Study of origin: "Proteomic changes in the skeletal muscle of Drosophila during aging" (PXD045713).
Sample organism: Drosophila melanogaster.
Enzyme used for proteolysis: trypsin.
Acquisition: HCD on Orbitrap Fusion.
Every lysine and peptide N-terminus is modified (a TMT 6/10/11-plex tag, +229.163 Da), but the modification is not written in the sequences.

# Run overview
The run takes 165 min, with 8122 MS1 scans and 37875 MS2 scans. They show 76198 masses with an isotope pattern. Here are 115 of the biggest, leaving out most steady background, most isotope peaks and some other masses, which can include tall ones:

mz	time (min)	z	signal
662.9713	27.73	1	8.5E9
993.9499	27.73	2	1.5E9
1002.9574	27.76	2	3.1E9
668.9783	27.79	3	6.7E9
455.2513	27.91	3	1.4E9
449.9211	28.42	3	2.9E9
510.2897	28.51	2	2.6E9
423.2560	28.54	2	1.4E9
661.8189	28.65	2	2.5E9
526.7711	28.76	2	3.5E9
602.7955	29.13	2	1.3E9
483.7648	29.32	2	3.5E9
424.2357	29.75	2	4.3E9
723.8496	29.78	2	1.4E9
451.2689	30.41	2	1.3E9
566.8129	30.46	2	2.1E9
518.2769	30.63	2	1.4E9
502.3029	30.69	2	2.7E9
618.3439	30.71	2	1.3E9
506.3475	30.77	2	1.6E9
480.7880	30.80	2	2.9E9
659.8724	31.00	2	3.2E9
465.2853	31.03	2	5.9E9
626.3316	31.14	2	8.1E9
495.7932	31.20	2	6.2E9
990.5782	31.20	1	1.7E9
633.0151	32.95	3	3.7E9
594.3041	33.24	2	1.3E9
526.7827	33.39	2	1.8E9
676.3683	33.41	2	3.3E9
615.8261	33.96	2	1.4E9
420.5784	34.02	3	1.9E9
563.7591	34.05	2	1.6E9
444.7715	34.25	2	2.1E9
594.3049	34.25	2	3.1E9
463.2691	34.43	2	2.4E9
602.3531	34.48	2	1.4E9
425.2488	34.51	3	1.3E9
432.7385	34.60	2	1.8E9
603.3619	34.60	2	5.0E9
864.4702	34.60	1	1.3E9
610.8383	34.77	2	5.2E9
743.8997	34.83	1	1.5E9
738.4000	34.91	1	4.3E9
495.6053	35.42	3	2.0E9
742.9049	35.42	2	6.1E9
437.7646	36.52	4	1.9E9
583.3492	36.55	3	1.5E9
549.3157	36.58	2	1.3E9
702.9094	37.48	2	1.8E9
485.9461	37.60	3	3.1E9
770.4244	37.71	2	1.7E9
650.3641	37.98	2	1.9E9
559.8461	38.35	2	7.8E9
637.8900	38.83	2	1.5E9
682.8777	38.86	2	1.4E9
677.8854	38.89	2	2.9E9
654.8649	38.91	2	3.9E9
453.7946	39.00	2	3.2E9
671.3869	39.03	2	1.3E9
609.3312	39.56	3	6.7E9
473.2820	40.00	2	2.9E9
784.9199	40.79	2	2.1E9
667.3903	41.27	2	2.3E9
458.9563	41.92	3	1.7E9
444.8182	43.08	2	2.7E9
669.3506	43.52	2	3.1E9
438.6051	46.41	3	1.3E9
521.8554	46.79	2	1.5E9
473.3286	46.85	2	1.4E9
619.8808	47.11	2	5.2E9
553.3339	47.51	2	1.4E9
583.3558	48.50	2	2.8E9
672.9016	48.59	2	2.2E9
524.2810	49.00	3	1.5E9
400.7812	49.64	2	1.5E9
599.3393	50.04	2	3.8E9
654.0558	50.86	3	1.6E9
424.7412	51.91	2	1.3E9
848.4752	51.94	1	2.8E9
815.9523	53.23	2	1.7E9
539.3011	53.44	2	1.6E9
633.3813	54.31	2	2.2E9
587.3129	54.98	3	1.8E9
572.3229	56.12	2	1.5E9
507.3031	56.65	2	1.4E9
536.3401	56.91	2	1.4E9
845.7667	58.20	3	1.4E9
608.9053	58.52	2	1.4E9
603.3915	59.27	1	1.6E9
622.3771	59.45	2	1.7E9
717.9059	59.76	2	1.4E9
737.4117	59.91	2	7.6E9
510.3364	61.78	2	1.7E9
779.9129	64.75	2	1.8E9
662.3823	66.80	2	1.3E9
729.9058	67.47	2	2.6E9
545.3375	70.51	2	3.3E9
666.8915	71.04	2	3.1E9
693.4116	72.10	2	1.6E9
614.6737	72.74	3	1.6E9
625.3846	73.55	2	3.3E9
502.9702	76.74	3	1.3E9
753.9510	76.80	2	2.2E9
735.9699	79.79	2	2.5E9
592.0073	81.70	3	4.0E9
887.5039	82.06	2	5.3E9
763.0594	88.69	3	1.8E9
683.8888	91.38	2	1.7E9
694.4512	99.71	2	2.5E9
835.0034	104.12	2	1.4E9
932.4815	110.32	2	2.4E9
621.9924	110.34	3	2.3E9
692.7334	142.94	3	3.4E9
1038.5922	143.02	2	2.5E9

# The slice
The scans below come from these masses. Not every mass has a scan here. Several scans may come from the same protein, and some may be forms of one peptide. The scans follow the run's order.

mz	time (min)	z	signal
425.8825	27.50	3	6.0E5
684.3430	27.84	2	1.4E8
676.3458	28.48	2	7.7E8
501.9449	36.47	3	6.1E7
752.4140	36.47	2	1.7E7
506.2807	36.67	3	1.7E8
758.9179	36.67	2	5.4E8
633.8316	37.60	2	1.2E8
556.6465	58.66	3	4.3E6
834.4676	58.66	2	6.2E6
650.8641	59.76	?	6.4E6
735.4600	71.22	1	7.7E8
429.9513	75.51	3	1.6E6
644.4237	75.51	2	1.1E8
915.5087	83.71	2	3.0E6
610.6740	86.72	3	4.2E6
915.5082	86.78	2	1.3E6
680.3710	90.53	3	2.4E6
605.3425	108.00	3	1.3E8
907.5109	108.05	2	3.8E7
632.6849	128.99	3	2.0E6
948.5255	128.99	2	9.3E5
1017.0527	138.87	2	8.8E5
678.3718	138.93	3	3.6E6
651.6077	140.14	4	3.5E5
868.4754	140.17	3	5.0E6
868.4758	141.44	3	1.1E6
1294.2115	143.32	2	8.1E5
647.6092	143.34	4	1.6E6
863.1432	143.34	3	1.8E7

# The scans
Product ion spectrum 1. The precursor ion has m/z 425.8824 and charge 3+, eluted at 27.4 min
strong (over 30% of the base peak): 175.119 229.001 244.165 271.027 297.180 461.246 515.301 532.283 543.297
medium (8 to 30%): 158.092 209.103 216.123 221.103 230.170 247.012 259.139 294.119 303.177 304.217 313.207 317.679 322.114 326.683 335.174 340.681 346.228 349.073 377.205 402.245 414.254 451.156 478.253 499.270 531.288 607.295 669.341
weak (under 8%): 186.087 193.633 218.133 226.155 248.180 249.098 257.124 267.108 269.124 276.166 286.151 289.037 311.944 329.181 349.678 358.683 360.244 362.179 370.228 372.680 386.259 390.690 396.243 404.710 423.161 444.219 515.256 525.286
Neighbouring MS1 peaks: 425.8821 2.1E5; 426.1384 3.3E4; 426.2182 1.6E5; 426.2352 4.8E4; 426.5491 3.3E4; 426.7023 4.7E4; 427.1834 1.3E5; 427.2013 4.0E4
Ranking:
1) M(ox)TEHAGQTR 0.99
Source protein: Tweek, isoform J (tweek, X2JA38)
Explained peaks: 158.092 [y1-NH3] | 175.119 [y1] | 230.170 [cleaved tag] | 257.124 [internal-AGQ] | 259.139 [y2-NH3] | 276.166 [y2] | 335.174 [y6++] | 372.680 [b4++] | 377.205 [b1] | 390.690 [y7-H2O++] | 414.254 [b2-CH4SO] | 444.219 [y4-NH3] | 461.246 [y4] | 478.253 [b2] | 515.256 [y5-NH3] | 532.283 [y5] | 543.297 [b3-CH4SO] | 607.295 [b3] | 669.341 [y6]

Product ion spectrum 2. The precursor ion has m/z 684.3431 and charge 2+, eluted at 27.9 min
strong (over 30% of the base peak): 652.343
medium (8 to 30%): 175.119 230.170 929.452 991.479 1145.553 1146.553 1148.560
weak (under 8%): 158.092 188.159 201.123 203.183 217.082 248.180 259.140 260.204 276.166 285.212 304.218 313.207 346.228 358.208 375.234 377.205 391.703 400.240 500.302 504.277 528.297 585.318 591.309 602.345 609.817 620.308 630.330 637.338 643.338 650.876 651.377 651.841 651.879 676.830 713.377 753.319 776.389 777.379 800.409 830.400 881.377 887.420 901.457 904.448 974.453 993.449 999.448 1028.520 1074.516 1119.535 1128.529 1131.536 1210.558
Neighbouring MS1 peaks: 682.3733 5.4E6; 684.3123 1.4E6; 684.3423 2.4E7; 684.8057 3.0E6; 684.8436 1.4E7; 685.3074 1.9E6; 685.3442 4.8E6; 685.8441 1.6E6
Ranking:
1) M(ox)SQGQSEVTR 0.99
Source protein: Calcium-binding protein (Scp2, O16158)
Explained peaks: 158.092 [y1-NH3] | 175.119 [y1] | 230.170 [cleaved tag] | 259.140 [y2-NH3] | 276.166 [y2] | 358.208 [y3-NH3] | 375.234 [y3] | 377.205 [b1] | 400.240 [b2-CH4SO] | 504.277 [y4] | 528.297 [b3-CH4SO] | 585.318 [b4-CH4SO] | 591.309 [y5] | 652.343 [precursor-CH4SO++] | 713.377 [b5-CH4SO] | 776.389 [y7] | 777.379 [b5] | 800.409 [b6-CH4SO] | 887.420 [y8-NH3] | 904.448 [y8] | 929.452 [b7-CH4SO] | 974.453 [y9-NH3] | 991.479 [y9] | 993.449 [b7] | 1028.520 [b8-CH4SO] | 1074.516 [b8-H2O]

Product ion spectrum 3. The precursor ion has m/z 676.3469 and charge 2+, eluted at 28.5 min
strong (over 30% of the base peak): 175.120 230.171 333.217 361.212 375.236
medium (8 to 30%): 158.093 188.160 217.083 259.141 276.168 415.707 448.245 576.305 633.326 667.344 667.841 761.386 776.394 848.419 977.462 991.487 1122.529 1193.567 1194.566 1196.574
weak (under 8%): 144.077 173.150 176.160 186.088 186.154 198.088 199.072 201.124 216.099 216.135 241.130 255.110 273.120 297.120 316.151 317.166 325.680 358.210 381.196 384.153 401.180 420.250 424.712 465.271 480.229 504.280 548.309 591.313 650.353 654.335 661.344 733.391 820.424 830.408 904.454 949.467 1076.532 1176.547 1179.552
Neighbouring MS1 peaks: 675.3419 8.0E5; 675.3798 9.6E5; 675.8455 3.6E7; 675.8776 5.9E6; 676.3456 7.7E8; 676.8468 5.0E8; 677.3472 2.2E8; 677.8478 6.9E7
Compared with scan 2, the neutral mass is about 15.99 Da lighter. The peaks in common include that scan's y1, y2, y3, y4, y5, y7, y8 and y9. Shifted by that mass: scan 2's b1 to 361.212, b5 to 761.386, b7 to 977.462.
Ranking:
1) MSQGQSEVTR 0.99
Source protein: Calcium-binding protein (Scp2, O16158)
Explained peaks: 158.093 [y1-NH3] | 175.120 [y1] | 186.088 [internal-QG] | 198.088 [internal-SQ-H2O] | 199.072 [internal-SE-H2O] | 201.124 [internal-VT] | 216.099 [internal-SQ] | 217.083 [internal-SE] | 230.171 [cleaved tag] | 255.110 [internal-SQG-H2O] | 259.141 [y2-NH3] | 273.120 [internal-SQG] | 276.168 [y2] | 316.151 [internal-SEV] | 333.217 [a1] | 358.210 [y3-NH3] | 361.212 [b1] | 375.236 [y3] | 401.180 [internal-SQGQ] | 420.250 [a2] | 448.245 [b2] | 504.280 [y4] | 548.309 [a3] | 576.305 [b3] | 591.313 [y5] | 633.326 [b4] | 667.344 [precursor-H2O++] | 667.841 [precursor-NH3++] | 733.391 [a5] | 761.386 [b5] | 776.394 [y7] | 820.424 [a6] | 830.408 [b6-H2O] | 848.419 [b6] | 904.454 [y8] | 949.467 [a7] | 977.462 [b7] | 991.487 [y9] | 1076.532 [b8]

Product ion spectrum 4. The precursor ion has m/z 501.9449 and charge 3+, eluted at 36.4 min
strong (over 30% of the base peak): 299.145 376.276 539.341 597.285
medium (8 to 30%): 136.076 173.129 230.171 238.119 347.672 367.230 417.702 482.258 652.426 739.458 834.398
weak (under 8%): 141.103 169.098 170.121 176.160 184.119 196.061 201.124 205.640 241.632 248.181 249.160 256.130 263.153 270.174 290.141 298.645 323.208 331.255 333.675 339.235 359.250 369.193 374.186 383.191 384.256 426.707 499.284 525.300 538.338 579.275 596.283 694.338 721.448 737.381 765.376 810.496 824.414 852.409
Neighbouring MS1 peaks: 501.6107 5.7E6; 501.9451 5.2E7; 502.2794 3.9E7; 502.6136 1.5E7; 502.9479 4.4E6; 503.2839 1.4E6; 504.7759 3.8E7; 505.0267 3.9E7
Ranking:
1) HDDPASLYK 0.99
Source protein: Sodium chloride cotransporter 69, isoform E (Ncc69, M9PI37)
Explained peaks: 136.076 [imm(Y)] | 141.103 [internal-PA-CO] | 169.098 [internal-PA] | 173.129 [internal-SL-CO] | 184.119 [b1++] | 201.124 [internal-SL] | 230.171 [cleaved tag] | 238.119 [internal-PAS-H2O] | 241.632 [b2++] | 256.130 [internal-PAS] | 270.174 [y2++] | 290.141 [b3-H2O++] | 299.145 [b3++] | 339.235 [a1] | 347.672 [b4++] | 359.250 [y1-NH3] | 367.230 [b1] | 374.186 [b5-H2O++] | 376.276 [y1] | 383.191 [b5++] | 417.702 [b6-H2O++] | 426.707 [b6++] | 482.258 [b2] | 539.341 [y2] | 579.275 [b3-H2O] | 597.285 [b3] | 652.426 [y3] | 694.338 [b4] | 721.448 [y4-H2O] | 737.381 [a5] | 739.458 [y4] | 765.376 [b5] | 810.496 [y5] | 824.414 [a6] | 834.398 [b6-H2O] | 852.409 [b6]

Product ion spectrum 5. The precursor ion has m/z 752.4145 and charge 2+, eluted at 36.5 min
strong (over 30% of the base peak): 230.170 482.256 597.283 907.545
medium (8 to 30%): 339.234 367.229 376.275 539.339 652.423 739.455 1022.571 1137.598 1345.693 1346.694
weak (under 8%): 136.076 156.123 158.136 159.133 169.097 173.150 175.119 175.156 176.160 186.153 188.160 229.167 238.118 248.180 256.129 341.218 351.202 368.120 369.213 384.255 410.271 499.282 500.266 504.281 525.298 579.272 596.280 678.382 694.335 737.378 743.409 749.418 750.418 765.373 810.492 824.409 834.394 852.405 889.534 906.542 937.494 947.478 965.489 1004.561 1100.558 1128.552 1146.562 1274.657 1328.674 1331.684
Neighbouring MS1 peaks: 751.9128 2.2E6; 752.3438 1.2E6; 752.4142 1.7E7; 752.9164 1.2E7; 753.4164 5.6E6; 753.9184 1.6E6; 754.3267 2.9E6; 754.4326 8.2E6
Same neutral mass as scan 4, in a different charge state and at about the same time. Shared peaks include scan 4's b4, b5, b6, y1, y2, y3, y4 and y5.
Ranking:
1) HDDPASLYK 0.99
Source protein: Sodium chloride cotransporter 69, isoform E (Ncc69, M9PI37)
Explained peaks: 136.076 [imm(Y)] | 169.097 [internal-PA] | 230.170 [cleaved tag] | 238.118 [internal-PAS-H2O] | 256.129 [internal-PAS] | 339.234 [a1] | 367.229 [b1] | 369.213 [internal-PASL] | 376.275 [y1] | 482.256 [b2] | 539.339 [y2] | 579.272 [b3-H2O] | 597.283 [b3] | 652.423 [y3] | 694.335 [b4] | 737.378 [a5] | 739.455 [y4] | 743.409 [precursor-H2O++] | 765.373 [b5] | 810.492 [y5] | 824.409 [a6] | 834.394 [b6-H2O] | 852.405 [b6] | 889.534 [y6-H2O] | 907.545 [y6] | 937.494 [a7] | 947.478 [b7-H2O] | 965.489 [b7] | 1004.561 [y7-H2O] | 1022.571 [y7] | 1100.558 [a8] | 1128.552 [b8] | 1137.598 [y8]

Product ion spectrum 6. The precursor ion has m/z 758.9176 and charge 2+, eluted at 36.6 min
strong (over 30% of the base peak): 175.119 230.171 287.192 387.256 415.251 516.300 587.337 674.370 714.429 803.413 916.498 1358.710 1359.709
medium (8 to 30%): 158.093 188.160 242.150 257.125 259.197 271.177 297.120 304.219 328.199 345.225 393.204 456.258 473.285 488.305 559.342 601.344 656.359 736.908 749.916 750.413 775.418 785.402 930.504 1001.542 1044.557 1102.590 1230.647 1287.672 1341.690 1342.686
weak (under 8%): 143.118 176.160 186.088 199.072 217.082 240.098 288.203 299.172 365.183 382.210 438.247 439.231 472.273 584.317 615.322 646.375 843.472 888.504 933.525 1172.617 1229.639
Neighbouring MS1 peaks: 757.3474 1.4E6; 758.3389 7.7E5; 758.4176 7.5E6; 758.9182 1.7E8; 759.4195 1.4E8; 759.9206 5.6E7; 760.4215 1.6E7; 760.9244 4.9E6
Ranking:
1) GQTASELQQGLR 0.99
Source protein: Serpin, putative (Spn43Ab, Q9U5W8)
Explained peaks: 158.093 [y1-NH3] | 175.119 [y1] | 186.088 [internal-QG] | 199.072 [internal-SE-H2O] | 217.082 [internal-SE] | 230.171 [cleaved tag] | 242.150 [internal-LQ] | 257.125 [internal-QQ] | 259.197 [a1] | 271.177 [y2-NH3] | 287.192 [b1] | 288.203 [y2] | 299.172 [internal-QGL] | 328.199 [y3-NH3] | 345.225 [y3] | 387.256 [a2] | 415.251 [b2] | 456.258 [y4-NH3] | 473.285 [y4] | 488.305 [a3] | 516.300 [b3] | 559.342 [a4] | 584.317 [y5-NH3] | 587.337 [b4] | 601.344 [y5] | 646.375 [a5] | 656.359 [b5-H2O] | 674.370 [b5] | 714.429 [y6] | 749.916 [precursor-H2O++] | 750.413 [precursor-NH3++] | 775.418 [a6] | 785.402 [b6-H2O] | 803.413 [b6] | 843.472 [y7] | 888.504 [a7] | 916.498 [b7] | 930.504 [y8] | 1001.542 [y9] | 1044.557 [b8] | 1102.590 [y10] | 1172.617 [b9] | 1229.639 [b10] | 1230.647 [y11]

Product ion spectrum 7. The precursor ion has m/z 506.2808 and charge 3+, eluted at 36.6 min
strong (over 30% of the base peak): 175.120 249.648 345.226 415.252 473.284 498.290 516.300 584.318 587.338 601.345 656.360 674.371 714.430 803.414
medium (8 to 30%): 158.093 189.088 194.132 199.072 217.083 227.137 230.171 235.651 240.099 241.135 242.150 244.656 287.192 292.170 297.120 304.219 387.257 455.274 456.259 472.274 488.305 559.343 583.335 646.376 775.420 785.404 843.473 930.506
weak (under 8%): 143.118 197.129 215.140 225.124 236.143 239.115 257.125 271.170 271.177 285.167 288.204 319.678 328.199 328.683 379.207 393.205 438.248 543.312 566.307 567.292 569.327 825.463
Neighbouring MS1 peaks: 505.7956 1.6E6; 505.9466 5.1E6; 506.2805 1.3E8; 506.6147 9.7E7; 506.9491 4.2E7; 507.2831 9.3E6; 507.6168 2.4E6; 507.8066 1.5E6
Same neutral mass as scan 6, in a different charge state and at about the same time. Shared peaks include that scan's y1, y2, y3, y4, y5, y6, y7 and y8.
Ranking:
1) GQTASELQQGLR 0.99
Source protein: Serpin, putative (Spn43Ab, Q9U5W8)
Explained peaks: 158.093 [y1-NH3] | 175.120 [y1] | 189.088 [internal-SE-CO] | 199.072 [internal-SE-H2O] | 217.083 [internal-SE] | 230.171 [cleaved tag] | 242.150 [internal-LQ] | 257.125 [internal-QQ] | 271.177 [y2-NH3] | 287.192 [b1] | 288.204 [y2] | 328.199 [y3-NH3] | 345.226 [y3] | 387.257 [a2] | 415.252 [b2] | 455.274 [y4-H2O] | 456.259 [y4-NH3] | 473.284 [y4] | 488.305 [a3] | 498.290 [b3-H2O] | 516.300 [b3] | 559.343 [a4] | 569.327 [b4-H2O] | 584.318 [y5-NH3] | 587.338 [b4] | 601.345 [y5] | 646.376 [a5] | 656.360 [b5-H2O] | 674.371 [b5] | 714.430 [y6] | 775.420 [a6] | 785.404 [b6-H2O] | 803.414 [b6] | 825.463 [y7-H2O] | 843.473 [y7] | 930.506 [y8]

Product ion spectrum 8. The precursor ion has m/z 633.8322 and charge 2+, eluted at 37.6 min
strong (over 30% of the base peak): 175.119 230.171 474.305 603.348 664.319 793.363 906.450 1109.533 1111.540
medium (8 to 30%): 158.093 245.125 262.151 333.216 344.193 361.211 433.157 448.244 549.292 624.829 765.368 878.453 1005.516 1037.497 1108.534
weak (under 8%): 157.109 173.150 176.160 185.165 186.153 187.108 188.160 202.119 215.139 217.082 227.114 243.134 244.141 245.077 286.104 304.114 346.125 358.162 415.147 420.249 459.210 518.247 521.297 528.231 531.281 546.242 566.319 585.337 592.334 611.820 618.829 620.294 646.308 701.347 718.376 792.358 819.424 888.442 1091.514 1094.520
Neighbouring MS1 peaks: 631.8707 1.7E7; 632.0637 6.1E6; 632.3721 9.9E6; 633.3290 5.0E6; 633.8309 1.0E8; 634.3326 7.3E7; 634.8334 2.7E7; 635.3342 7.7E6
Ranking:
1) MSTDEIVSR 0.99
Source protein: Tat-binding protein-1 (Rpt5, Q9XZC3)
Explained peaks: 157.109 [y1-H2O] | 158.093 [y1-NH3] | 175.119 [y1] | 187.108 [internal-VS] | 215.139 [internal-EI-CO] | 217.082 [internal-TD] | 230.171 [cleaved tag] | 243.134 [internal-EI] | 244.141 [y2-H2O] | 245.077 [internal-DE] | 245.125 [y2-NH3] | 262.151 [y2] | 286.104 [internal-STD-H2O] | 304.114 [internal-STD] | 333.216 [a1] | 344.193 [y3-NH3] | 346.125 [internal-TDE] | 358.162 [internal-DEI] | 361.211 [b1] | 420.249 [a2] | 433.157 [internal-STDE] | 448.244 [b2] | 459.210 [internal-TDEI] | 474.305 [y4] | 521.297 [a3] | 531.281 [b3-H2O] | 549.292 [b3] | 585.337 [y5-H2O] | 603.348 [y5] | 624.829 [precursor-H2O++] | 646.308 [b4-H2O] | 664.319 [b4] | 701.347 [y6-NH3] | 718.376 [y6] | 765.368 [a5] | 793.363 [b5] | 819.424 [y7] | 878.453 [a6] | 888.442 [b6-H2O] | 906.450 [b6] | 1005.516 [b7]

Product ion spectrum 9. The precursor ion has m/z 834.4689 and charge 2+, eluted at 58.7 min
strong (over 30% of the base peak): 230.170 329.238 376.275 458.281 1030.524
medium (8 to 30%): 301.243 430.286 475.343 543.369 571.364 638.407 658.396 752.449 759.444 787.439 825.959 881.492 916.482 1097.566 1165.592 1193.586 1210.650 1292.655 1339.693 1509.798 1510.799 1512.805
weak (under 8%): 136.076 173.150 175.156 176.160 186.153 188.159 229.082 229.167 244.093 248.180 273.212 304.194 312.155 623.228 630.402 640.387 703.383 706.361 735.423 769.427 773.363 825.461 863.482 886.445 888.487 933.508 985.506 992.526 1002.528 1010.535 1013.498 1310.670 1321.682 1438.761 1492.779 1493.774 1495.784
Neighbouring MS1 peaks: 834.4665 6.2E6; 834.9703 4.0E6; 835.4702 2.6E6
Ranking:
1) VELSEENYVK 0.99
Source protein: beta-N-acetylhexosaminidase (Hexo1, Q0E8H9)
Explained peaks: 136.076 [imm(Y)] | 230.170 [cleaved tag] | 244.093 [internal-EN] | 301.243 [a1] | 329.238 [b1] | 376.275 [y1] | 430.286 [a2] | 458.281 [b2] | 475.343 [y2] | 543.369 [a3] | 571.364 [b3] | 630.402 [a4] | 638.407 [y3] | 640.387 [b4-H2O] | 658.396 [b4] | 735.423 [y4-NH3] | 752.449 [y4] | 759.444 [a5] | 769.427 [b5-H2O] | 787.439 [b5] | 825.461 [precursor-H2O++] | 825.959 [precursor-NH3++] | 863.482 [y5-H2O] | 881.492 [y5] | 888.487 [a6] | 916.482 [b6] | 992.526 [y6-H2O] | 1002.528 [a7] | 1010.535 [y6] | 1013.498 [b7-NH3] | 1030.524 [b7] | 1097.566 [y7] | 1165.592 [a8] | 1193.586 [b8] | 1210.650 [y8] | 1292.655 [b9] | 1321.682 [y9-H2O] | 1339.693 [y9]

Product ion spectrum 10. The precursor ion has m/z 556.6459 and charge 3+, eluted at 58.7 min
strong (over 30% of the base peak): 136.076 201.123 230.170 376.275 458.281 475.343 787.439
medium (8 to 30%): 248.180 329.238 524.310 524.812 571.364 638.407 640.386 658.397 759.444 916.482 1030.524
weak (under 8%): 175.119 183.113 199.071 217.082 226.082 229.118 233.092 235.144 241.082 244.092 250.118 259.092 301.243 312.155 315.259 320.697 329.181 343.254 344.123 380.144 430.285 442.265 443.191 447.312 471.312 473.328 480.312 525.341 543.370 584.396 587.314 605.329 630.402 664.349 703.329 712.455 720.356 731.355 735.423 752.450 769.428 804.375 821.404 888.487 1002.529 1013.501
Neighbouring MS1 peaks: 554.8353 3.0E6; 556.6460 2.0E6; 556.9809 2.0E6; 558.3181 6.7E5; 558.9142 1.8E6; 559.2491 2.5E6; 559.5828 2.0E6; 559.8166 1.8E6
The same neutral mass as scan 9, at another charge and at about the same time. Recurring here: scan 9's b4, b5, b6, b7, y1, y2, y3 and y4.
Ranking:
1) VELSEENYVK 0.99
Source protein: beta-N-acetylhexosaminidase (Hexo1, Q0E8H9)
Explained peaks: 136.076 [imm(Y)] | 183.113 [internal-LS-H2O] | 199.071 [internal-SE-H2O] | 201.123 [internal-LS] | 217.082 [internal-SE] | 226.082 [internal-EN-H2O] | 230.170 [cleaved tag] | 241.082 [internal-EE-H2O] | 244.092 [internal-EN] | 259.092 [internal-EE] | 301.243 [a1] | 329.238 [b1] | 376.275 [y1] | 430.285 [a2] | 458.281 [b2] | 475.343 [y2] | 543.370 [a3] | 571.364 [b3] | 630.402 [a4] | 638.407 [y3] | 640.386 [b4-H2O] | 658.397 [b4] | 735.423 [y4-NH3] | 752.450 [y4] | 759.444 [a5] | 769.428 [b5-H2O] | 787.439 [b5] | 888.487 [a6] | 916.482 [b6] | 1002.529 [a7] | 1013.501 [b7-NH3] | 1030.524 [b7]

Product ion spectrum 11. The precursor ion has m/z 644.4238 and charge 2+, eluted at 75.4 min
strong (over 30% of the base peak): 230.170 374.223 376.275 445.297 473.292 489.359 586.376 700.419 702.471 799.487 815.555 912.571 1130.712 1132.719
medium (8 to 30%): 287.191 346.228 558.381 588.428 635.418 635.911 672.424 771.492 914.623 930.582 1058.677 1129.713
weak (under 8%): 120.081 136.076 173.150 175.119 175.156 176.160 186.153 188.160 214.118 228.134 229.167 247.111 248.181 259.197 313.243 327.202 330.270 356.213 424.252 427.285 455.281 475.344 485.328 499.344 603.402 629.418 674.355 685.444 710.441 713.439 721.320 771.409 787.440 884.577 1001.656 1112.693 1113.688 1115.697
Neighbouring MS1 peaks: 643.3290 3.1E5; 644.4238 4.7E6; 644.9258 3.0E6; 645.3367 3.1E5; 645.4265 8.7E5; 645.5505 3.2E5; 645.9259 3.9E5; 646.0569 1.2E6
Ranking:
1) GSVINVLK 0.99
Source protein: RE26342p (CG5958, Q8SYZ8)
Explained peaks: 214.118 [internal-NV] | 228.134 [internal-IN] | 230.170 [cleaved tag] | 259.197 [a1] | 287.191 [b1] | 327.202 [internal-VIN] | 346.228 [a2] | 356.213 [b2-H2O] | 374.223 [b2] | 376.275 [y1] | 445.297 [a3] | 455.281 [b3-H2O] | 473.292 [b3] | 489.359 [y2] | 558.381 [a4] | 586.376 [b4] | 588.428 [y3] | 635.418 [precursor-H2O++] | 635.911 [precursor-NH3++] | 672.424 [a5] | 685.444 [y4-NH3] | 700.419 [b5] | 702.471 [y4] | 771.492 [a6] | 799.487 [b6] | 815.555 [y5] | 884.577 [a7] | 912.571 [b7] | 914.623 [y6] | 1001.656 [y7]

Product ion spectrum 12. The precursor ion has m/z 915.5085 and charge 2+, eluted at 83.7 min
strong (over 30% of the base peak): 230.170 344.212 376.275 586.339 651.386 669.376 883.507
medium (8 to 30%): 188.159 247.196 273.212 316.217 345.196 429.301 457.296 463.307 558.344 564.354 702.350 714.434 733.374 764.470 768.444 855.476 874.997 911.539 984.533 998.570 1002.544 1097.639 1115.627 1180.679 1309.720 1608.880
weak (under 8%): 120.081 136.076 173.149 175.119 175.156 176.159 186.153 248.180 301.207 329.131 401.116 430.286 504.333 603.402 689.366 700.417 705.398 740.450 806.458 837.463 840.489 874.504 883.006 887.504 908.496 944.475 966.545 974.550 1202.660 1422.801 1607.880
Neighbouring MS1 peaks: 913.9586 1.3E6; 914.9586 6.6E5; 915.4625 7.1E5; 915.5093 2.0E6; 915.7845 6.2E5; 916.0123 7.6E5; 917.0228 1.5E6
Ranking:
1) NLEM(ox)VSFLSTSK 0.99
Source protein: alanine transaminase (Alat, Q9VYD9)
Explained peaks: 120.081 [imm(F)] | 230.170 [cleaved tag] | 316.217 [a1] | 344.212 [b1] | 376.275 [y1] | 429.301 [a2] | 457.296 [b2] | 463.307 [y2] | 558.344 [a3] | 564.354 [y3] | 586.339 [b3] | 651.386 [y4] | 669.376 [b4-CH4SO] | 733.374 [b4] | 764.470 [y5] | 768.444 [b5-CH4SO] | 855.476 [b6-CH4SO] | 883.507 [precursor-CH4SO++] | 911.539 [y6] | 998.570 [y7] | 1002.544 [b7-CH4SO] | 1097.639 [y8] | 1115.627 [b8-CH4SO] | 1180.679 [y9-CH4SO] | 1202.660 [b9-CH4SO] | 1309.720 [y10-CH4SO] | 1422.801 [y11-CH4SO]

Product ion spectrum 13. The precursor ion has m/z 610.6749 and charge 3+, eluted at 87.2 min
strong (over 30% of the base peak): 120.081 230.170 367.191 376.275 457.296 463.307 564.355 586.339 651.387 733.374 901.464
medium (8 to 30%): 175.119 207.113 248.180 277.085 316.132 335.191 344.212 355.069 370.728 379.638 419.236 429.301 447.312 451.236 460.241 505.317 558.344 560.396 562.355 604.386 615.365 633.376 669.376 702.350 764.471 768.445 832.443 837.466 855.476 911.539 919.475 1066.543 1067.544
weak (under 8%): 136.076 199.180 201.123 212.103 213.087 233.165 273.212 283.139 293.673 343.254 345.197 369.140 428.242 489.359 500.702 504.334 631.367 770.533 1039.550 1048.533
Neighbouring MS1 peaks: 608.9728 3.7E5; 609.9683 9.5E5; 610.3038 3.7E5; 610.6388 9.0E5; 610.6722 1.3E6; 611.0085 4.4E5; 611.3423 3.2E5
Same neutral mass as scan 12, in a different charge state, but 3 min later. Recurring here: that scan's b3, b4, y1, y2, y3, y4, y5 and y6.
Ranking:
1) NLEM(ox)VSFLSTSK 0.99
Source protein: alanine transaminase (Alat, Q9VYD9)
Explained peaks: 120.081 [imm(F)] | 201.123 [internal-LS] | 230.170 [cleaved tag] | 277.085 [internal-EM(ox)] | 344.212 [b1] | 376.275 [y1] | 429.301 [a2] | 457.296 [b2] | 463.307 [y2] | 558.344 [a3] | 564.355 [y3] | 586.339 [b3] | 633.376 [y4-H2O] | 651.387 [y4] | 669.376 [b4-CH4SO] | 733.374 [b4] | 764.471 [y5] | 768.445 [b5-CH4SO] | 832.443 [b5] | 855.476 [b6-CH4SO] | 901.464 [b6-H2O] | 911.539 [y6] | 919.475 [b6] | 1048.533 [b7-H2O] | 1066.543 [b7] | 1067.544 [b7 isotope]

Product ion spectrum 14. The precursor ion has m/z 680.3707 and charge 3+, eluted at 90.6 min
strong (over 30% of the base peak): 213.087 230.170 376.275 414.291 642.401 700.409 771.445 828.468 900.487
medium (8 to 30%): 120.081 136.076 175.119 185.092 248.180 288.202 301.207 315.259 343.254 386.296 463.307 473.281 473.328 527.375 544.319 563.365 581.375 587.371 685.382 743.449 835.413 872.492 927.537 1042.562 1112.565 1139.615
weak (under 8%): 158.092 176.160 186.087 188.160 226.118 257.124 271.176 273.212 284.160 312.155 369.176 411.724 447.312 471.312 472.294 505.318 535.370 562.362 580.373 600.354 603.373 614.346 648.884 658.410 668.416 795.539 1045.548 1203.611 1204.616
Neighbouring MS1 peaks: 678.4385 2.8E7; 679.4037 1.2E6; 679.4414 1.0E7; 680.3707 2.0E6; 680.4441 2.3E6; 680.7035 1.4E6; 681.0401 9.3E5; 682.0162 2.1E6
Ranking:
1) AILDEEPDVGAGVANALR 0.99
Source protein: LD23187p (Dmel\CG6686, Q95TU2)
Explained peaks: 158.092 [y1-NH3] | 175.119 [y1] | 185.092 [internal-PD-CO] | 186.087 [internal-AN] | 213.087 [internal-PD] | 230.170 [cleaved tag] | 257.124 [internal-ANA] | 271.176 [y2-NH3] | 273.212 [a1] | 288.202 [y2] | 301.207 [b1] | 312.155 [internal-PDV] | 369.176 [internal-PDVG] | 386.296 [a2] | 414.291 [b2] | 473.281 [y4] | 527.375 [b3] | 544.319 [y5] | 642.401 [b4] | 700.409 [y7] | 743.449 [a5] | 771.445 [b5] | 828.468 [y9] | 872.492 [a6] | 900.487 [b6] | 927.537 [y10] | 1042.562 [y11] | 1112.565 [b8] | 1139.615 [y12]

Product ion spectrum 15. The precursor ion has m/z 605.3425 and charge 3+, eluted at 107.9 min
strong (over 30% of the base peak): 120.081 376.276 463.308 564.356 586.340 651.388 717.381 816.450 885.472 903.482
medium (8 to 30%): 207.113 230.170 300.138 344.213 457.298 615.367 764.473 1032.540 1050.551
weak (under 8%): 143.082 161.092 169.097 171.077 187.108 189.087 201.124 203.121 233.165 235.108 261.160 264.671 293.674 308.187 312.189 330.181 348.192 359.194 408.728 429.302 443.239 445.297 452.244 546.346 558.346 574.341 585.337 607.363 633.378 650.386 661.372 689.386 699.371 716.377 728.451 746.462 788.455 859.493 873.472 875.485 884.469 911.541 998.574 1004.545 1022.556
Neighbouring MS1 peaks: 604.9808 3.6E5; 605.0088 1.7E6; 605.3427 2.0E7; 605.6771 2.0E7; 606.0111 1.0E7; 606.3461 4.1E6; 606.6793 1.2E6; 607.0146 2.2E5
Against scan 12, this peptide measures about 16.00 Da lighter. Recurring here: that scan's b3, y1, y2, y3, y4, y5, y6 and y7. Moved by the same mass: that scan's b4 to 717.381.
Ranking:
1) NLEMVSFLSTSK 0.99
Source protein: alanine transaminase (Alat, Q9VYD9)
Explained peaks: 120.081 [imm(F)] | 161.092 [internal-ST-CO] | 169.097 [internal-VS-H2O] | 171.077 [internal-ST-H2O] | 187.108 [internal-VS] | 189.087 [internal-ST] | 201.124 [internal-LS] | 207.113 [internal-SF-CO] | 230.170 [cleaved tag] | 233.165 [internal-FL-CO] | 235.108 [internal-SF] | 261.160 [internal-FL] | 330.181 [internal-SFL-H2O] | 344.213 [b1] | 348.192 [internal-SFL] | 376.276 [y1] | 429.302 [a2] | 445.297 [y2-H2O] | 457.298 [b2] | 463.308 [y2] | 546.346 [y3-H2O] | 558.346 [a3] | 564.356 [y3] | 586.340 [b3] | 633.378 [y4-H2O] | 651.388 [y4] | 689.386 [a4] | 699.371 [b4-H2O] | 717.381 [b4] | 746.462 [y5-H2O] | 764.473 [y5] | 788.455 [a5] | 816.450 [b5] | 875.485 [a6] | 885.472 [b6-H2O] | 903.482 [b6] | 911.541 [y6] | 998.574 [y7] | 1022.556 [a7] | 1032.540 [b7-H2O] | 1050.551 [b7]

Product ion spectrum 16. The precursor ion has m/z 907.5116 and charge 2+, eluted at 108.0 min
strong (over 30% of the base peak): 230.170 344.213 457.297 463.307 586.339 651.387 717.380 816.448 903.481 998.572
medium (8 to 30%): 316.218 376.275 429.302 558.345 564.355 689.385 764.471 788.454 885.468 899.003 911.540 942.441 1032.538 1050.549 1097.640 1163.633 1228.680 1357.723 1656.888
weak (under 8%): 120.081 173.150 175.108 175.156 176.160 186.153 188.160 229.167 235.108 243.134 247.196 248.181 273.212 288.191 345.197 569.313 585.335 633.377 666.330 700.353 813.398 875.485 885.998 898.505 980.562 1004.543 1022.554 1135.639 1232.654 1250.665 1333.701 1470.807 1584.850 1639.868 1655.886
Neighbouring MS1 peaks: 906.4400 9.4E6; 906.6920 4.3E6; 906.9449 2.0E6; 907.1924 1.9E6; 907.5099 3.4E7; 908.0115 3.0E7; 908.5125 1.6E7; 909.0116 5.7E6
The same neutral mass as scan 15, at another charge and at about the same time. Shared peaks include scan 15's b7, y1, y2, y3, y4, y5, y6 and y7.
Ranking:
1) NLEMVSFLSTSK 0.99
Source protein: alanine transaminase (Alat, Q9VYD9)
Explained peaks: 120.081 [imm(F)] | 230.170 [cleaved tag] | 235.108 [internal-SF] | 243.134 [internal-LE] | 316.218 [a1] | 344.213 [b1] | 376.275 [y1] | 429.302 [a2] | 457.297 [b2] | 463.307 [y2] | 558.345 [a3] | 564.355 [y3] | 569.313 [b3-NH3] | 586.339 [b3] | 633.377 [y4-H2O] | 651.387 [y4] | 689.385 [a4] | 700.353 [b4-NH3] | 717.380 [b4] | 764.471 [y5] | 788.454 [a5] | 816.448 [b5] | 875.485 [a6] | 885.468 [b6-H2O] | 898.505 [precursor-H2O++] | 899.003 [precursor-NH3++] | 903.481 [b6] | 911.540 [y6] | 980.562 [y7-H2O] | 998.572 [y7] | 1022.554 [a7] | 1032.538 [b7-H2O] | 1050.549 [b7] | 1097.640 [y8] | 1135.639 [a8] | 1163.633 [b8] | 1228.680 [y9] | 1232.654 [b9-H2O] | 1250.665 [b9] | 1333.701 [b10-H2O] | 1357.723 [y10] | 1470.807 [y11]

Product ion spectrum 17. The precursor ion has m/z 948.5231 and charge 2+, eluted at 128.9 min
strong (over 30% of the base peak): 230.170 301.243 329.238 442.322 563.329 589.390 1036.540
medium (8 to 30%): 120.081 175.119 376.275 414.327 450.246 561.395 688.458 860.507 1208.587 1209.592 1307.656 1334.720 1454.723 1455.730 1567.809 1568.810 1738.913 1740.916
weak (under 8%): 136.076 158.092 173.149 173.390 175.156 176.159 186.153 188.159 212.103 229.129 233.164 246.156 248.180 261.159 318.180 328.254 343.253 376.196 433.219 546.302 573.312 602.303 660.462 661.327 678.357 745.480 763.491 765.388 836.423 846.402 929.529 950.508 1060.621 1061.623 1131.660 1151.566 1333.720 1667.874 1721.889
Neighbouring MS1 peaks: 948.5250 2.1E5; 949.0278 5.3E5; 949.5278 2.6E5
Ranking:
1) VLFVGDSLASDIGFAR 0.99
Source protein: IP10506p (CG10352, Q9VYS9)
Explained peaks: 120.081 [imm(F)] | 158.092 [y1-NH3] | 175.119 [y1] | 229.129 [y2-NH3] | 230.170 [cleaved tag] | 233.164 [internal-LF-CO] | 246.156 [y2] | 261.159 [internal-LF] | 301.243 [a1] | 318.180 [internal-IGF] | 329.238 [b1] | 376.196 [y3-NH3] | 414.327 [a2] | 433.219 [y4-NH3] | 442.322 [b2] | 450.246 [y4] | 546.302 [y5-NH3] | 561.395 [a3] | 563.329 [y5] | 589.390 [b3] | 660.462 [a4] | 661.327 [y6-NH3] | 678.357 [y6] | 688.458 [b4] | 745.480 [b5] | 765.388 [y7] | 836.423 [y8] | 860.507 [b6] | 929.529 [b7-H2O] | 1036.540 [y10] | 1060.621 [b8] | 1131.660 [b9] | 1151.566 [y11] | 1208.587 [y12] | 1209.592 [y12 isotope] | 1307.656 [y13] | 1333.720 [b11] | 1334.720 [b11 isotope] | 1454.723 [y14] | 1455.730 [y14 isotope] | 1567.809 [y15] | 1568.810 [y15 isotope]

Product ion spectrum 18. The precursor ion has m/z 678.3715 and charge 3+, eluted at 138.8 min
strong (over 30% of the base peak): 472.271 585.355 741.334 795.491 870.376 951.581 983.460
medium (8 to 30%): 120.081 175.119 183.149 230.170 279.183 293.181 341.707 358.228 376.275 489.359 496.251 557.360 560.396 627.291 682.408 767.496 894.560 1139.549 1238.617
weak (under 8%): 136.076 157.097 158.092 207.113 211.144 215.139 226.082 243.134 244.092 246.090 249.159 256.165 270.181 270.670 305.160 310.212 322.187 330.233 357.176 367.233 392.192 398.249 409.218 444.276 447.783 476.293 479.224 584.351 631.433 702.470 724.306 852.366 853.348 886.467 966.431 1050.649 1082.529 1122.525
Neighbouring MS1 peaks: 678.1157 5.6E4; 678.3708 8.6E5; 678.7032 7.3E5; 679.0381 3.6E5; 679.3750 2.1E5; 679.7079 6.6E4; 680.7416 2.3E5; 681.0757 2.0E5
Ranking:
1) QNIPIVGVIENMSSFR 0.99
Source protein: Cytosolic Fe-S cluster assembly factor Nubp1 homolog (Nubp1, Q9VJI9)
Explained peaks: 120.081 [imm(F)] | 157.097 [internal-VG] | 158.092 [y1-NH3] | 175.119 [y1] | 183.149 [internal-IP-CO] | 211.144 [internal-IP] | 215.139 [internal-IE-CO] | 226.082 [internal-EN-H2O] | 230.170 [cleaved tag] | 243.134 [internal-IE] | 244.092 [internal-EN] | 246.090 [internal-NM] | 256.165 [internal-VGV] | 270.181 [internal-IVG] | 305.160 [y2-NH3] | 310.212 [internal-PIV] | 322.187 [y2] | 330.233 [a1] | 357.176 [internal-IEN] | 358.228 [b1] | 367.233 [internal-PIVG] | 392.192 [y3-NH3] | 409.218 [y3] | 444.276 [a2] | 472.271 [b2] | 479.224 [y4-NH3] | 496.251 [y4] | 557.360 [a3] | 585.355 [b3] | 627.291 [y5] | 682.408 [b4] | 724.306 [y6-NH3] | 741.334 [y6] | 767.496 [a5] | 795.491 [b5] | 852.366 [y7-H2O] | 853.348 [y7-NH3] | 870.376 [y7] | 894.560 [b6] | 951.581 [b7] | 966.431 [y8-NH3] | 983.460 [y8] | 1050.649 [b8] | 1082.529 [y9] | 1122.525 [y10-NH3] | 1139.549 [y10] | 1238.617 [y11]

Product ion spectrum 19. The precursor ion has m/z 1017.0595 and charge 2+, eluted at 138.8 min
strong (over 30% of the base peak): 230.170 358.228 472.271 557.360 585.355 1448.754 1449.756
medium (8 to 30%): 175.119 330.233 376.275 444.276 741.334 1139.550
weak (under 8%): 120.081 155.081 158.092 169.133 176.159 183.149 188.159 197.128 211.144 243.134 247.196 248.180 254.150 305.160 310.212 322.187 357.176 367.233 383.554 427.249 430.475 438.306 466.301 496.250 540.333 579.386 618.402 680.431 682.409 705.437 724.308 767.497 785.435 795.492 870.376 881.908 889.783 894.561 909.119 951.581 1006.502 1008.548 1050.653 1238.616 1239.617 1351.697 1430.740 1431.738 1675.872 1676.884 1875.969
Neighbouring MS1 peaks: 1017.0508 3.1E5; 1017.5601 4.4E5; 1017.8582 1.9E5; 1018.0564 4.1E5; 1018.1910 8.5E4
The same neutral mass as scan 18, in a different charge state and at about the same time. Shared peaks include that scan's b8, y1, y2, y4, y6, y7, y10 and y11.
Ranking:
1) QNIPIVGVIENMSSFR 0.99
Source protein: Cytosolic Fe-S cluster assembly factor Nubp1 homolog (Nubp1, Q9VJI9)
Explained peaks: 120.081 [imm(F)] | 158.092 [y1-NH3] | 175.119 [y1] | 183.149 [internal-IP-CO] | 211.144 [internal-IP] | 230.170 [cleaved tag] | 243.134 [internal-IE] | 305.160 [y2-NH3] | 310.212 [internal-PIV] | 322.187 [y2] | 330.233 [a1] | 357.176 [internal-IEN] | 358.228 [b1] | 367.233 [internal-PIVG] | 444.276 [a2] | 466.301 [internal-PIVGV] | 472.271 [b2] | 496.250 [y4] | 557.360 [a3] | 579.386 [internal-PIVGVI] | 585.355 [b3] | 682.409 [b4] | 724.308 [y6-NH3] | 741.334 [y6] | 767.497 [a5] | 795.492 [b5] | 870.376 [y7] | 894.561 [b6] | 951.581 [b7] | 1008.548 [precursor-NH3++] | 1050.653 [b8] | 1139.550 [y10] | 1238.616 [y11] | 1239.617 [y11 isotope] | 1351.697 [y12] | 1430.740 [y13-H2O] | 1431.738 [y13-NH3] | 1448.754 [y13] | 1449.756 [y13 isotope] | 1675.872 [y15]

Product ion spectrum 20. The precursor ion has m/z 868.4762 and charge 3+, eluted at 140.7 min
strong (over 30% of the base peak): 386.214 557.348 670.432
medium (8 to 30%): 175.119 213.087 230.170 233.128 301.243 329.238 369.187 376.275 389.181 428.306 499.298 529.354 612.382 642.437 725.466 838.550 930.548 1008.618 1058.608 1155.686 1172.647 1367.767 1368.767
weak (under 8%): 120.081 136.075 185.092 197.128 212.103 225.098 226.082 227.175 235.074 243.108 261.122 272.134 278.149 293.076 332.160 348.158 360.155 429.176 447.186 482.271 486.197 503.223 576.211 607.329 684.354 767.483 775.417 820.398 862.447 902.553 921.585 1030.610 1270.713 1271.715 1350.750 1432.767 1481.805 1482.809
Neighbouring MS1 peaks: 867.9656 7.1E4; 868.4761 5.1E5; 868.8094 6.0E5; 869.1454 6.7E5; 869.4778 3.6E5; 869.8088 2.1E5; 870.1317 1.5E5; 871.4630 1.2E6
Ranking:
1) VVELPYQNPDFSM(ox)LLLLPNR 0.99
Source protein: Serpin, putative (Spn43Ab, Q9U5W8)
Explained peaks: 120.081 [imm(F)] | 136.075 [imm(Y)] | 175.119 [y1] | 185.092 [internal-PD-CO] | 212.103 [internal-NP] | 213.087 [internal-PD] | 227.175 [internal-LL] | 230.170 [cleaved tag] | 233.128 [internal-PY-CO] | 235.074 [internal-SM(ox)] | 243.108 [internal-QN] | 261.122 [internal-PY] | 272.134 [y2-NH3] | 301.243 [a1] | 329.238 [b1] | 348.158 [internal-SM(ox)L] | 360.155 [internal-PDF] | 369.187 [y3-NH3] | 386.214 [y3] | 389.181 [internal-PYQ] | 428.306 [b2] | 447.186 [internal-PDFS] | 482.271 [y4-NH3] | 499.298 [y4] | 503.223 [internal-PYQN] | 529.354 [a3] | 557.348 [b3] | 612.382 [y5] | 642.437 [a4] | 670.432 [b4] | 725.466 [y6] | 767.483 [b5] | 838.550 [y7] | 902.553 [a6] | 921.585 [y8-CH4SO] | 930.548 [b6] | 1008.618 [y9-CH4SO] | 1030.610 [a7] | 1058.608 [b7] | 1155.686 [y10-CH4SO] | 1172.647 [b8] | 1270.713 [y11-CH4SO] | 1271.715 [y11-CH4SO isotope] | 1367.767 [y12-CH4SO] | 1368.767 [y12-CH4SO isotope] | 1481.805 [y13-CH4SO] | 1482.809 [y13-CH4SO isotope]

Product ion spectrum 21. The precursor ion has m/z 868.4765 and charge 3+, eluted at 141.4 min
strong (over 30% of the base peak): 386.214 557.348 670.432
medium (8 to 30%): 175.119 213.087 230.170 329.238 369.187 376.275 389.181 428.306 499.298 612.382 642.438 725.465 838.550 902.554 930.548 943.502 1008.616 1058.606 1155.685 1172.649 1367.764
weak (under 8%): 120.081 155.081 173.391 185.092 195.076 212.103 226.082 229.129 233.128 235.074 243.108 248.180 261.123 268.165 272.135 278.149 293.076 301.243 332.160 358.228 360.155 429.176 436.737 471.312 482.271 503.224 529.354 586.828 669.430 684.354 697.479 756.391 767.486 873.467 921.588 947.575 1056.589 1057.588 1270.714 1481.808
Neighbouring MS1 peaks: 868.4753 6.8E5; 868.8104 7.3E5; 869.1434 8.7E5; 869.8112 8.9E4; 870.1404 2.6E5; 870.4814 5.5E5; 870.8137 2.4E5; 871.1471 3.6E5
The same precursor as scan 20. The peaks in common include that scan's b7, b8, y1, y3, y4, y5, y6 and y7.
Ranking:
1) VVELPYQNPDFSM(ox)LLLLPNR 0.99
Source protein: Serpin, putative (Spn43Ab, Q9U5W8)
Explained peaks: 120.081 [imm(F)] | 175.119 [y1] | 185.092 [internal-PD-CO] | 212.103 [internal-NP] | 213.087 [internal-PD] | 230.170 [cleaved tag] | 233.128 [internal-PY-CO] | 235.074 [internal-SM(ox)] | 243.108 [internal-QN] | 261.123 [internal-PY] | 272.135 [y2-NH3] | 301.243 [a1] | 329.238 [b1] | 360.155 [internal-PDF] | 369.187 [y3-NH3] | 386.214 [y3] | 389.181 [internal-PYQ] | 428.306 [b2] | 482.271 [y4-NH3] | 499.298 [y4] | 503.224 [internal-PYQN] | 529.354 [a3] | 557.348 [b3] | 612.382 [y5] | 642.438 [a4] | 670.432 [b4] | 725.465 [y6] | 767.486 [b5] | 838.550 [y7] | 902.554 [a6] | 921.588 [y8-CH4SO] | 930.548 [b6] | 1008.616 [y9-CH4SO] | 1058.606 [b7] | 1155.685 [y10-CH4SO] | 1172.649 [b8] | 1270.714 [y11-CH4SO] | 1367.764 [y12-CH4SO] | 1481.808 [y13-CH4SO]

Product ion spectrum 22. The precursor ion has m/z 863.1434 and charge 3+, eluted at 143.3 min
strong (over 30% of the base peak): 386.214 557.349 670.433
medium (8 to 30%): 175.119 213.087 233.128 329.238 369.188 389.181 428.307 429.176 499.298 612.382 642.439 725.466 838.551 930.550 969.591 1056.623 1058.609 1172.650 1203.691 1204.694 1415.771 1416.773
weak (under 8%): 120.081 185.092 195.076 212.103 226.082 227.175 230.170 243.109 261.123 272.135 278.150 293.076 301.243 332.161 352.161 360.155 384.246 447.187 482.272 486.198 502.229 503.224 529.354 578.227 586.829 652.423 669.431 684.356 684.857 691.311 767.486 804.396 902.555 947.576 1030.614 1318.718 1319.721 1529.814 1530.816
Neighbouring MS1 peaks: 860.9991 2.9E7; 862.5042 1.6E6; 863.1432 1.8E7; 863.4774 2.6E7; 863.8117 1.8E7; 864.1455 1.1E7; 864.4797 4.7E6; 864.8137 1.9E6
Relative to scan 20, this peptide measures about 16.00 Da lighter. Recurring here: that scan's b7, b8, y1, y3, y4, y5, y6 and y7.
Ranking:
1) VVELPYQNPDFSMLLLLPNR 0.99
Source protein: Serpin, putative (Spn43Ab, Q9U5W8)
Explained peaks: 120.081 [imm(F)] | 175.119 [y1] | 185.092 [internal-PD-CO] | 212.103 [internal-NP] | 213.087 [internal-PD] | 227.175 [internal-LL] | 230.170 [cleaved tag] | 233.128 [internal-PY-CO] | 243.109 [internal-QN] | 261.123 [internal-PY] | 272.135 [y2-NH3] | 301.243 [a1] | 329.238 [b1] | 332.161 [internal-SML] | 360.155 [internal-PDF] | 369.188 [y3-NH3] | 386.214 [y3] | 389.181 [internal-PYQ] | 428.307 [b2] | 447.187 [internal-PDFS] | 482.272 [y4-NH3] | 499.298 [y4] | 503.224 [internal-PYQN] | 529.354 [a3] | 557.349 [b3] | 578.227 [internal-PDFSM] | 612.382 [y5] | 642.439 [a4] | 652.423 [b4-H2O] | 670.433 [b4] | 691.311 [internal-PDFSML] | 725.466 [y6] | 767.486 [b5] | 838.551 [y7] | 902.555 [a6] | 930.550 [b6] | 969.591 [y8] | 1030.614 [a7] | 1056.623 [y9] | 1058.609 [b7] | 1172.650 [b8] | 1203.691 [y10] | 1204.694 [y10 isotope] | 1318.718 [y11] | 1319.721 [y11 isotope] | 1415.771 [y12] | 1416.773 [y12 isotope] | 1529.814 [y13] | 1530.816 [y13 isotope]

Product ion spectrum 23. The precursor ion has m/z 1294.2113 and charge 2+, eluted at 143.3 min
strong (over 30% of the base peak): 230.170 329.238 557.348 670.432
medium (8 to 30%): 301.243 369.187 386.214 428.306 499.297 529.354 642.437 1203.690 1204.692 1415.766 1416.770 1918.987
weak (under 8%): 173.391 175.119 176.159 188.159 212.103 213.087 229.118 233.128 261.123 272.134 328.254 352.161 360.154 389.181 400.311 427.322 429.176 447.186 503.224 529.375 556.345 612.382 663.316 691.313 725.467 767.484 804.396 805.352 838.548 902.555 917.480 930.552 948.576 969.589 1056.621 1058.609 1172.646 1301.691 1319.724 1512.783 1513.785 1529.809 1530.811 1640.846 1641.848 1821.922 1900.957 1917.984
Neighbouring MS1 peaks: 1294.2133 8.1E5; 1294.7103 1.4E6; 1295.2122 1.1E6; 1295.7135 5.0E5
Same neutral mass as scan 22, at another charge and at about the same time. The peaks in common include that scan's y5, y6, y7, y8, y9, y10, y12 and y13.
Ranking:
1) VVELPYQNPDFSMLLLLPNR 0.99
Source protein: Serpin, putative (Spn43Ab, Q9U5W8)
Explained peaks: 175.119 [y1] | 212.103 [internal-NP] | 213.087 [internal-PD] | 229.118 [internal-VE] | 230.170 [cleaved tag] | 233.128 [internal-PY-CO] | 261.123 [internal-PY] | 272.134 [y2-NH3] | 301.243 [a1] | 329.238 [b1] | 360.154 [internal-PDF] | 369.187 [y3-NH3] | 386.214 [y3] | 389.181 [internal-PYQ] | 400.311 [a2] | 428.306 [b2] | 447.186 [internal-PDFS] | 499.297 [y4] | 503.224 [internal-PYQN] | 529.354 [a3] | 557.348 [b3] | 612.382 [y5] | 642.437 [a4] | 670.432 [b4] | 691.313 [internal-PDFSML] | 725.467 [y6] | 767.484 [b5] | 838.548 [y7] | 902.555 [a6] | 930.552 [b6] | 969.589 [y8] | 1056.621 [y9] | 1058.609 [b7] | 1172.646 [b8] | 1203.690 [y10] | 1204.692 [y10 isotope] | 1301.691 [y11-NH3] | 1415.766 [y12] | 1416.770 [y12 isotope] | 1512.783 [y13-NH3] | 1513.785 [b11-H2O] | 1529.809 [y13] | 1530.811 [y13 isotope] | 1640.846 [y14-NH3] | 1641.848 [y14-NH3 isotope] | 1900.957 [y16-NH3] | 1917.984 [y16]

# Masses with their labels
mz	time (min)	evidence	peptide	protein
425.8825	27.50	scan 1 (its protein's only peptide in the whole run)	M(ox)TEHAGQTR	tweek (rests on one peptide)
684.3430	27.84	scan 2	M(ox)SQGQSEVTR	Scp2
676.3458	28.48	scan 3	MSQGQSEVTR	Scp2
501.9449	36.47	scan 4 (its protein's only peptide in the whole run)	HDDPASLYK	Ncc69 (rests on one peptide)
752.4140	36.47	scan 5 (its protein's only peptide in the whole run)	HDDPASLYK	Ncc69 (rests on one peptide)
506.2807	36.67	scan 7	GQTASELQQGLR	Spn43Ab
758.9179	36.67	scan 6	GQTASELQQGLR	Spn43Ab
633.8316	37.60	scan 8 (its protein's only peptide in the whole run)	MSTDEIVSR	Rpt5 (rests on one peptide)
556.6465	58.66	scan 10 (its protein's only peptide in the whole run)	VELSEENYVK	Hexo1 (rests on one peptide)
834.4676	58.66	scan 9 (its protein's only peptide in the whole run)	VELSEENYVK	Hexo1 (rests on one peptide)
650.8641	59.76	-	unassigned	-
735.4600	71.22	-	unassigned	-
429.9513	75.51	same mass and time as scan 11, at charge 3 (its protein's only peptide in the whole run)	GSVINVLK	RE26342p (Q8SYZ8) (rests on one peptide)
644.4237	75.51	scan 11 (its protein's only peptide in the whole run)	GSVINVLK	RE26342p (Q8SYZ8) (rests on one peptide)
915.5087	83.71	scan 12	NLEM(ox)VSFLSTSK	Alat
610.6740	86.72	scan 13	NLEM(ox)VSFLSTSK	Alat
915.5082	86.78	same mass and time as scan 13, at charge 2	NLEM(ox)VSFLSTSK	Alat
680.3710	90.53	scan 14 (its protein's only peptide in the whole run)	AILDEEPDVGAGVANALR	LD23187p (Q95TU2) (rests on one peptide)
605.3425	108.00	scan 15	NLEMVSFLSTSK	Alat
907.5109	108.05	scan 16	NLEMVSFLSTSK	Alat
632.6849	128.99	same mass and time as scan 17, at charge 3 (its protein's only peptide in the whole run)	VLFVGDSLASDIGFAR	IP10506p (Q9VYS9) (rests on one peptide)
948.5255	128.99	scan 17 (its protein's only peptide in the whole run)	VLFVGDSLASDIGFAR	IP10506p (Q9VYS9) (rests on one peptide)
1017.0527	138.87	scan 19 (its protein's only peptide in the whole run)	QNIPIVGVIENMSSFR	Nubp1 (rests on one peptide)
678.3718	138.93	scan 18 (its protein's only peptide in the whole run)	QNIPIVGVIENMSSFR	Nubp1 (rests on one peptide)
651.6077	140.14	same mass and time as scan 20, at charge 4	VVELPYQNPDFSM(ox)LLLLPNR	Spn43Ab
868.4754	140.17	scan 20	VVELPYQNPDFSM(ox)LLLLPNR	Spn43Ab
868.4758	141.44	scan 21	VVELPYQNPDFSM(ox)LLLLPNR	Spn43Ab
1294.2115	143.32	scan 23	VVELPYQNPDFSMLLLLPNR	Spn43Ab
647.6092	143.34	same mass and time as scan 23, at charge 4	VVELPYQNPDFSMLLLLPNR	Spn43Ab
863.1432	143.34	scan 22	VVELPYQNPDFSMLLLLPNR	Spn43Ab

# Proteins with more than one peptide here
- Scans 6, 7, 20, 21, 22 and 23: 2 peptides of Serpin, putative (Spn43Ab, Q9U5W8). These scans cover residues 69-80 and 237-256 of its 393 residues.